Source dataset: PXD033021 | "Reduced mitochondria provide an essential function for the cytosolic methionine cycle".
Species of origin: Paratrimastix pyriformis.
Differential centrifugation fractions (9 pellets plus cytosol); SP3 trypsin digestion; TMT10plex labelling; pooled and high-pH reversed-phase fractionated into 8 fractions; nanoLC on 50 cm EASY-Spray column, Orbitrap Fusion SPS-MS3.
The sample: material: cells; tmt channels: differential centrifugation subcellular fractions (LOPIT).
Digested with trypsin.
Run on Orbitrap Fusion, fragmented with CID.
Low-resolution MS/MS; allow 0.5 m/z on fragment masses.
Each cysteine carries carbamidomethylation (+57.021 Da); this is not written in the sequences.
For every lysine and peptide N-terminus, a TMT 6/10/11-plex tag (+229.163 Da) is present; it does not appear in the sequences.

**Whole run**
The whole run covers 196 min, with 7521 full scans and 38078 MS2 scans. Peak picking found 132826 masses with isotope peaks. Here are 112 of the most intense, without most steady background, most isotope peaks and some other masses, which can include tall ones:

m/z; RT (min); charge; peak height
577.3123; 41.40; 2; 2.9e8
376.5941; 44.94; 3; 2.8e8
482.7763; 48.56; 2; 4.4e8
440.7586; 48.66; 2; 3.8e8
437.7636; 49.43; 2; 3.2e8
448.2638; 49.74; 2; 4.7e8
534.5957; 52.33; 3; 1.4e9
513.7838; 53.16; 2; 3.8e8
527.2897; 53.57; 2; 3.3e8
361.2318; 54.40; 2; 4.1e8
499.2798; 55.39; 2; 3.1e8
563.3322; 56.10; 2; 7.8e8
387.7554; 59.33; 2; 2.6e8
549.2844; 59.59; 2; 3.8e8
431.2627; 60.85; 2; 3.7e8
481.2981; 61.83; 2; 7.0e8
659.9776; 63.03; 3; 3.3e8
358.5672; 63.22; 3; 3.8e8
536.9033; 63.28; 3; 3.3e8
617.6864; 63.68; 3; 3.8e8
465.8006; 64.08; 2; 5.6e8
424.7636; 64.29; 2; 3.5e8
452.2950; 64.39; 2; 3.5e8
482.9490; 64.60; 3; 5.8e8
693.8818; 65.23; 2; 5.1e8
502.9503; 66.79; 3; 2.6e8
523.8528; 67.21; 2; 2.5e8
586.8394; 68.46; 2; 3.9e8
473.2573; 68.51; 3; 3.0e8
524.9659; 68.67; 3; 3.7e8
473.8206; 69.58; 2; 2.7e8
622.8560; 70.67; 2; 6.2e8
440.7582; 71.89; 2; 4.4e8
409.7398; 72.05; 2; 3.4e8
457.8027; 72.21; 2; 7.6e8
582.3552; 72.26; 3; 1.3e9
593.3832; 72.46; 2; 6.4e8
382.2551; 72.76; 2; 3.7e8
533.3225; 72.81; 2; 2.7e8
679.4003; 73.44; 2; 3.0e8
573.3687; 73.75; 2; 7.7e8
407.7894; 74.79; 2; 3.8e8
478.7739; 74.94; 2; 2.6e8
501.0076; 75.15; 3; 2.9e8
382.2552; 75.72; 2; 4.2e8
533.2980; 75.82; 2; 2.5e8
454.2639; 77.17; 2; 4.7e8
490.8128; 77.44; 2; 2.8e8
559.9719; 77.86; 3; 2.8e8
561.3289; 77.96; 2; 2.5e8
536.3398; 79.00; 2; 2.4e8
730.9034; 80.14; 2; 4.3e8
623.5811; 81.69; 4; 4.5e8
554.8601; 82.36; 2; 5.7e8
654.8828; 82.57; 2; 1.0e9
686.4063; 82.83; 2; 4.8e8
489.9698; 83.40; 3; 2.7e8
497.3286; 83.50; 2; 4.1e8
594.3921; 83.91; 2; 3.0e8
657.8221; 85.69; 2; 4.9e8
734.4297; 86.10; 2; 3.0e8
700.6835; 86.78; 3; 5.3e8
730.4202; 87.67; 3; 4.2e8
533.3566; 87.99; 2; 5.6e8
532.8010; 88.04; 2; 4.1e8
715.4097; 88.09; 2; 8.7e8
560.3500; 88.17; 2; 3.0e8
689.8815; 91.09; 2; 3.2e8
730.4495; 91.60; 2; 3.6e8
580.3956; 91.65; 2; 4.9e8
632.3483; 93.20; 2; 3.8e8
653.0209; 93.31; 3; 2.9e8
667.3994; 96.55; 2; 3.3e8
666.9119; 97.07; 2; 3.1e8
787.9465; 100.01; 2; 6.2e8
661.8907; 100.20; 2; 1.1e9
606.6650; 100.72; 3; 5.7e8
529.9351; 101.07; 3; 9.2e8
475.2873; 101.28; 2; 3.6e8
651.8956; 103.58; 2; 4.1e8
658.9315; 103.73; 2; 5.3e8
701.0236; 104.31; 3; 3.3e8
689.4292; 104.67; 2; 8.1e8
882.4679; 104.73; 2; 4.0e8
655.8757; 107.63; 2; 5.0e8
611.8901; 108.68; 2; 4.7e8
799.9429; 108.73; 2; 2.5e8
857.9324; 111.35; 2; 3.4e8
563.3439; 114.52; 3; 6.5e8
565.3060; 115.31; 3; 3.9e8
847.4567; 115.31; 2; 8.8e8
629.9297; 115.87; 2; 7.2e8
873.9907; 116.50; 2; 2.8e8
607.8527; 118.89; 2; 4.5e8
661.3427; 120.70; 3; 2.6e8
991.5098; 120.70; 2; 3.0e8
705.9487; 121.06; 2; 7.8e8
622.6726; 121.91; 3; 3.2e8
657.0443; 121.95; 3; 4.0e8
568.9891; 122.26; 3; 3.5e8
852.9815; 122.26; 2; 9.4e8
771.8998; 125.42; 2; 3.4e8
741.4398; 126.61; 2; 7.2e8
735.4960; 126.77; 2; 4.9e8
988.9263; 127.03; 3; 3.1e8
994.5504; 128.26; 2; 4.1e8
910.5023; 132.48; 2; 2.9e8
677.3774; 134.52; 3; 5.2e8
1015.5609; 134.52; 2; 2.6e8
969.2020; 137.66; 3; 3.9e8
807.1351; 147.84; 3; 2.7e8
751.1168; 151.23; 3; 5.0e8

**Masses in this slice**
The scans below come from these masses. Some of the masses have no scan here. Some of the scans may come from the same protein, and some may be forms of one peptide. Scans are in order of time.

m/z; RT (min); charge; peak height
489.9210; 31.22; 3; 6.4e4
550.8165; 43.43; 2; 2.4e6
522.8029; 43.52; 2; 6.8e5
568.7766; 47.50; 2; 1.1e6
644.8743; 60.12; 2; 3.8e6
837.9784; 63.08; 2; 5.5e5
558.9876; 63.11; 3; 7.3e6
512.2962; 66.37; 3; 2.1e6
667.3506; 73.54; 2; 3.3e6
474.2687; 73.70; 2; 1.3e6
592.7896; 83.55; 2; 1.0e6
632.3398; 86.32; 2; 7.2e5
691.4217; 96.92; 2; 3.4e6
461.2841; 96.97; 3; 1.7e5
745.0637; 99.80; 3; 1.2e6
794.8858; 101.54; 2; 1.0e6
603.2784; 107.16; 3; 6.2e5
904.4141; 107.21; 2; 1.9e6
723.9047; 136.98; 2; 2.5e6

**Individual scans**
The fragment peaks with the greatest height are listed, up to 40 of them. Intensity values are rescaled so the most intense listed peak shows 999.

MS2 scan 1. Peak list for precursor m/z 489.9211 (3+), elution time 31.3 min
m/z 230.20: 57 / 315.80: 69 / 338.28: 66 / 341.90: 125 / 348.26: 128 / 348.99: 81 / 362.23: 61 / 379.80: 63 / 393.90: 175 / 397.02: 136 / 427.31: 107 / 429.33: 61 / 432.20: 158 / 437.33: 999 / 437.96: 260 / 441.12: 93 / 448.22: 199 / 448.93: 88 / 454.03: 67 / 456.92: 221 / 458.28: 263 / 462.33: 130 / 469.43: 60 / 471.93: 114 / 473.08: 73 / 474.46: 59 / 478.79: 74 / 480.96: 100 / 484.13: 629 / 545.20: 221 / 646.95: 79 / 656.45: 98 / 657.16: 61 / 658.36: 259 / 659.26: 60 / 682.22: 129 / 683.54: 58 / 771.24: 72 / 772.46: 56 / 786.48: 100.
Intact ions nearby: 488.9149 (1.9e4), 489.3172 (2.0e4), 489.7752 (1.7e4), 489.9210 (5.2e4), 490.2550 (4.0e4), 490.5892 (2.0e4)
Ions assigned: y5 2+ at 341.90; b4 2+ at 393.90; y3 at 432.20; b5 2+ at 462.33; y7 2+ at 474.46; parent-H2O 3+ at 484.13; y4 at 545.20; b3 at 658.36; b3 M+1 at 659.26; y5 at 682.22; b4 at 786.48
ID: QYHQHLCPR (very high, 99%)
Protein: Ecotropic viral integration site 5 protein (PAPYR_11138, A0ABQ8U7C1)

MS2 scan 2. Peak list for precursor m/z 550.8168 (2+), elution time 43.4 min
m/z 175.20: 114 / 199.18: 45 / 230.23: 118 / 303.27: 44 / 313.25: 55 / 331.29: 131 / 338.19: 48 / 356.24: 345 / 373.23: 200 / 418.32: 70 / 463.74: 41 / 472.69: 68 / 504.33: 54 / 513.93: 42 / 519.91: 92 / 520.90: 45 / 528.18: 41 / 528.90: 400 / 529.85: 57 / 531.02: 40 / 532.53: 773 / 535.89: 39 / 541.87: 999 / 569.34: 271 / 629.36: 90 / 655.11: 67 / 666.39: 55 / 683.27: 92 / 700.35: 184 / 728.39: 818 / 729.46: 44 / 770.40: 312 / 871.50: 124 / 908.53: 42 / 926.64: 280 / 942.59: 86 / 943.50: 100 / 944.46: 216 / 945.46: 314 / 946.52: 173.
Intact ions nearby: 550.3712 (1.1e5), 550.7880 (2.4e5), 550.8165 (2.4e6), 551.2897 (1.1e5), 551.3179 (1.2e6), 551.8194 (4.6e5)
Ions assigned: y1 at 175.20; a1 at 303.27; b1 at 331.29; y3-NH3 at 356.24; y3 at 373.23; b2 at 418.32; a3 at 504.33; b3 at 532.53; parent-H2O 2+ at 541.87; y5 at 569.34; b4 at 629.36; y6-NH3 at 666.39; b5 at 728.39; b5 M+1 at 729.46; y7 at 770.40; b7-H2O at 908.53; b7 at 926.64
ID: TSNPVPTR (very high, 99%)
Protein: Protein kinase domain-containing protein (PAPYR_9454, A0ABQ8U8A8)

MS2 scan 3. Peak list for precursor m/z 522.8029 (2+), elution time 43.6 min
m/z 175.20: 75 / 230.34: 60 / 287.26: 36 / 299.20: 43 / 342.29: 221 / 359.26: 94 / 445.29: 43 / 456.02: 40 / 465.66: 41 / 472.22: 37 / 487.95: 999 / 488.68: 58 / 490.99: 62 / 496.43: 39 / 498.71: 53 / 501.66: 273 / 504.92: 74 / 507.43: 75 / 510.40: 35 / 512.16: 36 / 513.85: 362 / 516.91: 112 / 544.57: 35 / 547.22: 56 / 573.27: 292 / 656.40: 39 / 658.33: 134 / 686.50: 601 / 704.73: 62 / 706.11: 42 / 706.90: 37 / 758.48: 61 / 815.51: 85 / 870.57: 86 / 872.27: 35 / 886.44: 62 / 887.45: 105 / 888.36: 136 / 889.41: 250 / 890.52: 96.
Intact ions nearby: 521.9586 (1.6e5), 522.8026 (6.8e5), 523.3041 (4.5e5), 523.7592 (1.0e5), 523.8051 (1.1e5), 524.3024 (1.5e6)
Ions assigned: y1 at 175.20; b1 at 287.26; y3-NH3 at 342.29; y3 at 359.26; b3 at 445.29; parent-H2O 2+ at 513.85; b4 at 573.27; b5 at 686.50; y7 at 758.48; b7 at 870.57
ID: GSAQIPSR (moderate, 70%); else other (very low, 30%)
Protein: High affinity cAMP-specific 3 (PAPYR_314, A0ABQ8UVD9), if the peptide is right

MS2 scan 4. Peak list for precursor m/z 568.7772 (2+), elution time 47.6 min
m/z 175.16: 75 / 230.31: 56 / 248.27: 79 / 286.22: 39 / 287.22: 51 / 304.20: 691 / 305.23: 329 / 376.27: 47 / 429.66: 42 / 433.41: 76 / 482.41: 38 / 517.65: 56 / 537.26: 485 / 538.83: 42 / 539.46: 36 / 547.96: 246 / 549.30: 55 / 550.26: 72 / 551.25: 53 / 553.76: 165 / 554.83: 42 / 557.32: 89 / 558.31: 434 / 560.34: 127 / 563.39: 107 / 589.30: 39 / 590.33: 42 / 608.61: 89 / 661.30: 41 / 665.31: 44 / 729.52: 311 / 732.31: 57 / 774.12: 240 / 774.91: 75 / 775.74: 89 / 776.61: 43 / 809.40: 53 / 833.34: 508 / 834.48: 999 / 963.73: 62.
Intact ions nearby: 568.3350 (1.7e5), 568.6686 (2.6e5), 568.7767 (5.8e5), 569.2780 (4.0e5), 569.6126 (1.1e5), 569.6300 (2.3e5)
Ions assigned: y1 at 175.16; y2-H2O at 286.22; y2-NH3 at 287.22; y2 at 304.20; y4 at 547.96; b3 at 589.30; b5 at 833.34
ID: VMEEDER (very low, 25%); else other (moderate, 75%)
Protein: Protein kinase domain-containing protein (PAPYR_9454, A0ABQ8U8A8), if the peptide is right

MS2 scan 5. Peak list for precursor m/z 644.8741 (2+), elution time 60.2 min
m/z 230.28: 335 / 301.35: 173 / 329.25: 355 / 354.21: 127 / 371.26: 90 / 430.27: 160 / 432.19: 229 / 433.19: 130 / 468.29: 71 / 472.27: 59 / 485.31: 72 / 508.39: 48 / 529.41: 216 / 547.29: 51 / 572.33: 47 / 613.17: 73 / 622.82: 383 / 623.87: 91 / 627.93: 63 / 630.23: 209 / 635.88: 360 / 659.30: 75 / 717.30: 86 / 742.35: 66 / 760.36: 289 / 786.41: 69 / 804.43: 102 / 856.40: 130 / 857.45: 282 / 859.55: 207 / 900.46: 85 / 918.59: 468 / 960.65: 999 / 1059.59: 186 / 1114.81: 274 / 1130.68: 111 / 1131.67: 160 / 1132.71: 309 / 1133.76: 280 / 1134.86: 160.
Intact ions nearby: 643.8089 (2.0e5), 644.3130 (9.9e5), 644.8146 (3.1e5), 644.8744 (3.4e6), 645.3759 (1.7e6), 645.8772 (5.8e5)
Ions assigned: a1 at 301.35; b1 at 329.25; y3-NH3 at 354.21; y3 at 371.26; b2 at 430.27; y4-NH3 at 468.29; y4 at 485.31; b3 at 529.41; y5 at 572.33; b4 at 630.23; parent-H2O 2+ at 635.88; y6 at 659.30; b5 at 717.30; y7-H2O at 742.35; y7 at 760.36; b6-H2O at 786.41; b6 at 804.43; y8 at 859.55; b7-H2O at 900.46; b7 at 918.59; y9 at 960.65; b9 at 1114.81
ID: VTVTSSNPVR (very high, 99%)
Protein: Protein kinase domain-containing protein (PAPYR_9454, A0ABQ8U8A8)

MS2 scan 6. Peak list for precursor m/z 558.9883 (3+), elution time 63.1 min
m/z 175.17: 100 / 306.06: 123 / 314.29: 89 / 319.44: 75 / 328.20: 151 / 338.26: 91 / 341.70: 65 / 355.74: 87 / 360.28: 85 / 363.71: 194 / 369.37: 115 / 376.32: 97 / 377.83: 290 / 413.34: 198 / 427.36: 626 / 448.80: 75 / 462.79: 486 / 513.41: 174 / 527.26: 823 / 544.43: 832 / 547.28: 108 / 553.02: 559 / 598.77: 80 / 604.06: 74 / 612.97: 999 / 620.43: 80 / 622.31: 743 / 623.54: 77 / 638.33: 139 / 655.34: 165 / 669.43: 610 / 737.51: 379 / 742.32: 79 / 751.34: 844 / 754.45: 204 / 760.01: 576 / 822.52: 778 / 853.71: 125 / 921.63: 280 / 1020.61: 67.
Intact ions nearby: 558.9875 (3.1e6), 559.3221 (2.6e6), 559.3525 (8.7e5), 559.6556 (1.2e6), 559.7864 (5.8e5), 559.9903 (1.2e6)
Ions assigned: y1 at 175.17; b4 2+ at 328.20; y2 at 338.26; y6 2+ at 376.32; b5 2+ at 377.83; b6 2+ at 427.36; b7 2+ at 462.79; b8 2+ at 527.26; parent-H2O 3+ at 553.02; b10 2+ at 612.97; y5 at 622.31; b4-NH3 at 638.33; b4 at 655.34; b11 2+ at 669.43; b5-NH3 at 737.51; y6 at 751.34; b5 at 754.45; y7 at 822.52; b6 at 853.71; y8 at 921.63; y9 at 1020.61
ID: RPATVVAEGNLYR (very high, 99%)
Protein: Protein kinase domain-containing protein (PAPYR_9454, A0ABQ8U8A8)

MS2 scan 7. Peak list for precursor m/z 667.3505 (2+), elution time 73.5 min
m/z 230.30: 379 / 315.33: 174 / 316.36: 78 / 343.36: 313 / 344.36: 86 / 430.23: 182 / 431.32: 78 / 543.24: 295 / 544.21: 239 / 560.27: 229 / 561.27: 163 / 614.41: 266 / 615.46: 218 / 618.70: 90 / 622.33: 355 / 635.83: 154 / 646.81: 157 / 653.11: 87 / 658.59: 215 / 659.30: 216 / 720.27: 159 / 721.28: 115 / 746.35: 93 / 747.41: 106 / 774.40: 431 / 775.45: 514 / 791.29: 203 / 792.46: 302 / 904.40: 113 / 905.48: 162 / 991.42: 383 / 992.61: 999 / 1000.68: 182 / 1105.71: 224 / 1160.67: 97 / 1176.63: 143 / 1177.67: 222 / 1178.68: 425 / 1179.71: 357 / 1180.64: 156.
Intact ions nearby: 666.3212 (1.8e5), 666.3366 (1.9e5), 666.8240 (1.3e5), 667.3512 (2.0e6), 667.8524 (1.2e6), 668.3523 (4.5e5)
Ions assigned: a1 at 315.33; b1 at 343.36; b2 at 430.23; y4-NH3 or b3 at 543.24; y4 at 560.27; b4 at 614.41; parent-H2O 2+ at 658.59; parent-NH3 2+ at 659.30; y5 at 720.27; b5 at 774.40; y6 at 791.29; y7 at 904.40; y8 at 991.42
ID: ISLACPQCR (very high, 99%)
Protein: Protein kinase domain-containing protein (PAPYR_9454, A0ABQ8U8A8)

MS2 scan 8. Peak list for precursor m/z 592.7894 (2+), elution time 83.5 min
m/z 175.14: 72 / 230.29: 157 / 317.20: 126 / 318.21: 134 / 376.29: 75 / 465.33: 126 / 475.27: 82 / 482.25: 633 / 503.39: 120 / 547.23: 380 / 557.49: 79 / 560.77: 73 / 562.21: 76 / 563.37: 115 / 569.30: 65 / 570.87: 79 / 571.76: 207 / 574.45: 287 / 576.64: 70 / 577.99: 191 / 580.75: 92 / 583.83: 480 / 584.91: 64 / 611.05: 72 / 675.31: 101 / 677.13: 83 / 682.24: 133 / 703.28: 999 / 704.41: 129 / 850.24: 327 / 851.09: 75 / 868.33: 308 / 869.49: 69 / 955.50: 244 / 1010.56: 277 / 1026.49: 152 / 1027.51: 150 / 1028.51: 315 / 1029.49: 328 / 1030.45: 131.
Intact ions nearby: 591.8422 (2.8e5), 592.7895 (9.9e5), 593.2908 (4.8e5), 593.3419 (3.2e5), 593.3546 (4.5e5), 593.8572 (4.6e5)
Ions assigned: y1 at 175.14; b1 at 317.20; y2-NH3 at 318.21; y3-NH3 at 465.33; a2 at 475.27; y3 at 482.25; b2 at 503.39; b3 at 574.45; parent-H2O 2+ at 583.83; y4 at 611.05; a4 at 675.31; y5 at 682.24; b4 at 703.28; b4 M+1 at 704.41; b5 at 850.24; b5 M+1 at 851.09; y6 at 868.33; y6 M+1 at 869.49; b6 at 1010.56
ID: SWAEFCR (very high, 99%)
Protein: High affinity cAMP-specific 3 (PAPYR_314, A0ABQ8UVD9)

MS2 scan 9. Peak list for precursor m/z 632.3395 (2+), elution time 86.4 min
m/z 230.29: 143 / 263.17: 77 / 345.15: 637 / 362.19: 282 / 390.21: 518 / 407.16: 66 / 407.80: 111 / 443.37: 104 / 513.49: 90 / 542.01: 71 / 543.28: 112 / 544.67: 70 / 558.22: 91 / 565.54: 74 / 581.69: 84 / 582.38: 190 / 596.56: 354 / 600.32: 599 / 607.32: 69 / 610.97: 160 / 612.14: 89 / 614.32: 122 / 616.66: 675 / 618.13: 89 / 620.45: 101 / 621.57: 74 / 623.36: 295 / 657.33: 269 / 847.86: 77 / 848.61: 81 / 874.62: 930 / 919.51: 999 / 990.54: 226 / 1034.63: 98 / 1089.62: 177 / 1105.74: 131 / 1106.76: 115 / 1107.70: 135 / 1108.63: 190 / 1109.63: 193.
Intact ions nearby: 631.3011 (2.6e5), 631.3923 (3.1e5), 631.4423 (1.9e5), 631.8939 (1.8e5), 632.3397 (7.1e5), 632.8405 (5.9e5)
Ions assigned: y3 at 345.15; a1 at 362.19; b1 at 390.21; b3 at 558.22; y5 at 607.32; parent-H2O 2+ at 623.36; b4 at 657.33; y8 at 874.62; b6 at 919.51; b7 at 990.54; b8 at 1089.62
ID: CPAVFDAVR (very high, 99%)
Protein: Ecotropic viral integration site 5 protein (PAPYR_11138, A0ABQ8U7C1)

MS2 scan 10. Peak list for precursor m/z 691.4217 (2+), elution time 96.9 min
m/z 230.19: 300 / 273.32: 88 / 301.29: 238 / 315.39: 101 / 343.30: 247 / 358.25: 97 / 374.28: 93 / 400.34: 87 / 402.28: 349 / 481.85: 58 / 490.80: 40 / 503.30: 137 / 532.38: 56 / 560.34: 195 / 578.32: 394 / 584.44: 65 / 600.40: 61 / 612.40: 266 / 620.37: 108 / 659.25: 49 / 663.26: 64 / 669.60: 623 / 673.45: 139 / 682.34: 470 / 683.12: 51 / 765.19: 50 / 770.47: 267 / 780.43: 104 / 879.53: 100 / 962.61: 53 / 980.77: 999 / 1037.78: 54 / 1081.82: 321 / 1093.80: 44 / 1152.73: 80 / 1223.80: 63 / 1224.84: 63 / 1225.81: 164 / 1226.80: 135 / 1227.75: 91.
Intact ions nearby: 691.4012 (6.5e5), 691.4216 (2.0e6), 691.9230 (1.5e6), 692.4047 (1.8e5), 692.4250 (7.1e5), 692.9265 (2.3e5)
Ions assigned: a1 at 273.32; b1 at 301.29; a2 at 374.28; y4 or b2 at 402.28; y10-H2O 2+ at 481.85; y10 2+ at 490.80; y5 at 503.30; y11-H2O 2+ at 532.38; b4 at 612.40; y7 at 673.45; parent-H2O 2+ at 682.34; y8 at 770.47; b6 at 780.43; b7 at 879.53; y10 or b8 at 980.77; y11 at 1081.82; b9 at 1093.80
ID: ATPLPAVTIGGR (very high, 99%)
Protein: Protein kinase domain-containing protein (PAPYR_9454, A0ABQ8U8A8)

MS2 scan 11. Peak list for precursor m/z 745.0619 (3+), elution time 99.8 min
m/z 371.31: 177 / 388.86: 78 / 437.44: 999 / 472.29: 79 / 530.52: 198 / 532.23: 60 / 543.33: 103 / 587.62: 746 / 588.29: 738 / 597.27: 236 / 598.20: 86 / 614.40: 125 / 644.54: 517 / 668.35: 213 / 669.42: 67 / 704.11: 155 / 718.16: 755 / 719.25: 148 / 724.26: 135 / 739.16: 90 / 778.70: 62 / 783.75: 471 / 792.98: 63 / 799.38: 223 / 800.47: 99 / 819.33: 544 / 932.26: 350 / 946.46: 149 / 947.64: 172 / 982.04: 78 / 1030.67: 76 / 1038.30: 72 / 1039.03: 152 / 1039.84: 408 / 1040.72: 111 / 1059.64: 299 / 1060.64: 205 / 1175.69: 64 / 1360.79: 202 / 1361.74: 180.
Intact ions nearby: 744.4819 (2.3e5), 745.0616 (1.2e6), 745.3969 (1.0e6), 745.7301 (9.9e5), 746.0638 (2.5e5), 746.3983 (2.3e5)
Ions assigned: y3 at 371.31; b5 2+ at 437.44; y9 2+ or b7 2+ at 530.52; y10 2+ or b8 2+ at 587.62; y5 at 597.27; y5 M+1 at 598.20; b2 or b9 2+ at 644.54; y6 at 668.35; y6 M+1 at 669.42; b10 2+ at 718.16; b11 2+ at 783.75; y7 at 799.38; y7 M+1 at 800.47; b12 2+ at 819.33; b14 2+ at 932.26; y8 at 946.46; y9 or b7 at 1059.64; y12 at 1360.79; y12 M+1 at 1361.74
ID: GKGGDGEDLFMAPEVPR (very high, 99%)
Protein: Protein kinase domain-containing protein (PAPYR_9454, A0ABQ8U8A8)

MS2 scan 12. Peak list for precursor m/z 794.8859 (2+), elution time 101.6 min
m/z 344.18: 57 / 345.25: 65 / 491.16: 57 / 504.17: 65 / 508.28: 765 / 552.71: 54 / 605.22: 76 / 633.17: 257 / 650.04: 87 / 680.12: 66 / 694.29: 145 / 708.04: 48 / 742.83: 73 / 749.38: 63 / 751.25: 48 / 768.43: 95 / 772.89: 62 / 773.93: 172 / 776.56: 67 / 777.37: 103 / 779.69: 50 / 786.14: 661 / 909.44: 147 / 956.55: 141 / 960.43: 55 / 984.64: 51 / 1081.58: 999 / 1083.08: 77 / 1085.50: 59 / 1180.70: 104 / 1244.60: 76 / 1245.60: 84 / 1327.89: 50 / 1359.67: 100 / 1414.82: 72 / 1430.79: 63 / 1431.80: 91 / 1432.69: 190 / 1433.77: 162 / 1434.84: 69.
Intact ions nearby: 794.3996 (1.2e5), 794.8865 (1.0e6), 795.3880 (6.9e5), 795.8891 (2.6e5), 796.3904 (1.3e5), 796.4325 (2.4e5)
Ions assigned: b1 at 344.18; y4-NH3 at 491.16; b2 at 504.17; y4 at 508.28; b3 at 633.17; a4 at 768.43; y7-NH3 at 776.56; parent-H2O 2+ at 786.14; b5 at 909.44; y8 at 956.55; b7 at 1081.58; y9 at 1085.50; b8 at 1180.70; y10 at 1245.60; b9 at 1327.89; b10 at 1414.82
ID: NCEYLGDVFSR (very high, 99%)
Protein: High affinity cAMP-specific 3 (PAPYR_314, A0ABQ8UVD9)

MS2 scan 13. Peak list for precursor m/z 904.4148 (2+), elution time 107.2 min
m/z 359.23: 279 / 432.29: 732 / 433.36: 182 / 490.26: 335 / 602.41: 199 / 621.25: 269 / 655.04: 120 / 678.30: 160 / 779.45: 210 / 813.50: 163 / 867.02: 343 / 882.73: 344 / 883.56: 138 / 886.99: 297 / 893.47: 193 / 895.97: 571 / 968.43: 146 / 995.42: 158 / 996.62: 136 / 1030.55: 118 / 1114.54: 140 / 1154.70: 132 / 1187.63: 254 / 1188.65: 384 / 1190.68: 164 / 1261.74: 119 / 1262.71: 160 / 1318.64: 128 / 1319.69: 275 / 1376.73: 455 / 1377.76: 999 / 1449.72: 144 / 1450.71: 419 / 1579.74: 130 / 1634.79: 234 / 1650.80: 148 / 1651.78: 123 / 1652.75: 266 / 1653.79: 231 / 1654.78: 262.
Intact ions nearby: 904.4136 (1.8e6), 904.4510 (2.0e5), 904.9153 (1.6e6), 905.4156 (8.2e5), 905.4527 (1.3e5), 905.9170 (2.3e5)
Ions assigned: b1 at 359.23; y3 at 432.29; y3 M+1 at 433.36; b2 at 490.26; b3 at 621.25; b4 at 678.30; b5 at 779.45; b8 at 1114.54; y10 at 1187.63; b9 at 1261.74; y11 at 1318.64; b10 at 1376.73; y12 at 1449.72
ID: EMMGTSTFFDQER (very high, 99%)
Protein: Ecotropic viral integration site 5 protein (PAPYR_11138, A0ABQ8U7C1)

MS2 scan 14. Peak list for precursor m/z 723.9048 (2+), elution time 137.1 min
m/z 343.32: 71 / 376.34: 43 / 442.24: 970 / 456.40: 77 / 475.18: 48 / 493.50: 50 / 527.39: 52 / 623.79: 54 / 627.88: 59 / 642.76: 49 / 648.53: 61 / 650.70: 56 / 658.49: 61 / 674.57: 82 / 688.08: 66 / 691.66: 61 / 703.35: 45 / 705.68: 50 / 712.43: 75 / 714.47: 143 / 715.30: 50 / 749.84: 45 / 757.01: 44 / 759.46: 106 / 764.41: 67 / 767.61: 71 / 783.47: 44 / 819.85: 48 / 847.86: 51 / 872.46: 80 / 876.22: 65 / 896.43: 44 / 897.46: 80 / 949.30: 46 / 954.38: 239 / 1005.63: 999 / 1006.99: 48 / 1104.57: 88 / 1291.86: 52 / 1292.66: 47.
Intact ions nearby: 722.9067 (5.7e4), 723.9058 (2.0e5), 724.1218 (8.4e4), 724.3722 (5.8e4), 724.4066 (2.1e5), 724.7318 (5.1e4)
Ions assigned: b1 at 343.32; y4 at 442.24; b2 at 456.40; b3 at 527.39; b4 at 658.49; parent-H2O 2+ at 714.47; b5 at 759.46; b6-H2O at 872.46; b7 at 1005.63; y10 at 1104.57
ID: LLAMTMDPLGR (very high, 99%)
Protein: Ecotropic viral integration site 5 protein (PAPYR_11138, A0ABQ8U7C1)

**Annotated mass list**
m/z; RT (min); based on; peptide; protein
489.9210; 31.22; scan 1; QYHQHLCPR; Ecotropic viral integration site 5 protein (A0ABQ8U7C1)
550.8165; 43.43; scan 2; TSNPVPTR; Protein kinase domain-containing protein (A0ABQ8U8A8)
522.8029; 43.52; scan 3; GSAQIPSR (uncertain); High affinity cAMP-specific 3 (A0ABQ8UVD9), if the peptide is right
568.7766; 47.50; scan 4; VMEEDER (only a guess); Protein kinase domain-containing protein (A0ABQ8U8A8), if the peptide is right
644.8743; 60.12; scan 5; VTVTSSNPVR; Protein kinase domain-containing protein (A0ABQ8U8A8)
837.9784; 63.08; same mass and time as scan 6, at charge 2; RPATVVAEGNLYR; Protein kinase domain-containing protein (A0ABQ8U8A8)
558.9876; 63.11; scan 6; RPATVVAEGNLYR; Protein kinase domain-containing protein (A0ABQ8U8A8)
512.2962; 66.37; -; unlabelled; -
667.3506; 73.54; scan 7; ISLACPQCR; Protein kinase domain-containing protein (A0ABQ8U8A8)
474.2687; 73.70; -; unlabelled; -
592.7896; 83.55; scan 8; SWAEFCR; High affinity cAMP-specific 3 (A0ABQ8UVD9)
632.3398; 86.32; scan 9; CPAVFDAVR; Ecotropic viral integration site 5 protein (A0ABQ8U7C1)
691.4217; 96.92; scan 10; ATPLPAVTIGGR; Protein kinase domain-containing protein (A0ABQ8U8A8)
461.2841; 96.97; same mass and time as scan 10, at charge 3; ATPLPAVTIGGR; Protein kinase domain-containing protein (A0ABQ8U8A8)
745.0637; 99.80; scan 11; GKGGDGEDLFMAPEVPR; Protein kinase domain-containing protein (A0ABQ8U8A8)
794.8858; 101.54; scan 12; NCEYLGDVFSR; High affinity cAMP-specific 3 (A0ABQ8UVD9)
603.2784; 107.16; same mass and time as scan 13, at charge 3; EMMGTSTFFDQER; Ecotropic viral integration site 5 protein (A0ABQ8U7C1)
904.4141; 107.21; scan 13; EMMGTSTFFDQER; Ecotropic viral integration site 5 protein (A0ABQ8U7C1)
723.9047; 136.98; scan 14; LLAMTMDPLGR; Ecotropic viral integration site 5 protein (A0ABQ8U7C1)

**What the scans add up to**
- Scans 1, 9, 13 and 14: 4 peptides of Ecotropic viral integration site 5 protein (PAPYR_11138, A0ABQ8U7C1). These scans cover residues 708-716, 756-766, 831-839 and 856-868 of its 981 residues.
- Scans 2, 5, 6, 7, 10 and 11: 6 peptides of Protein kinase domain-containing protein (PAPYR_9454, A0ABQ8U8A8). These scans cover residues 567-575, 665-674, 1116-1123, 1151-1163, 1393-1404 and 1668-1684 of its 1752 residues. Scan 4 may belong here too.
- Scans 8 and 12: 2 peptides of High affinity cAMP-specific 3 (PAPYR_314, A0ABQ8UVD9). These scans cover residues 556-562 and 760-770 of its 1005 residues. Scan 3 may belong here too.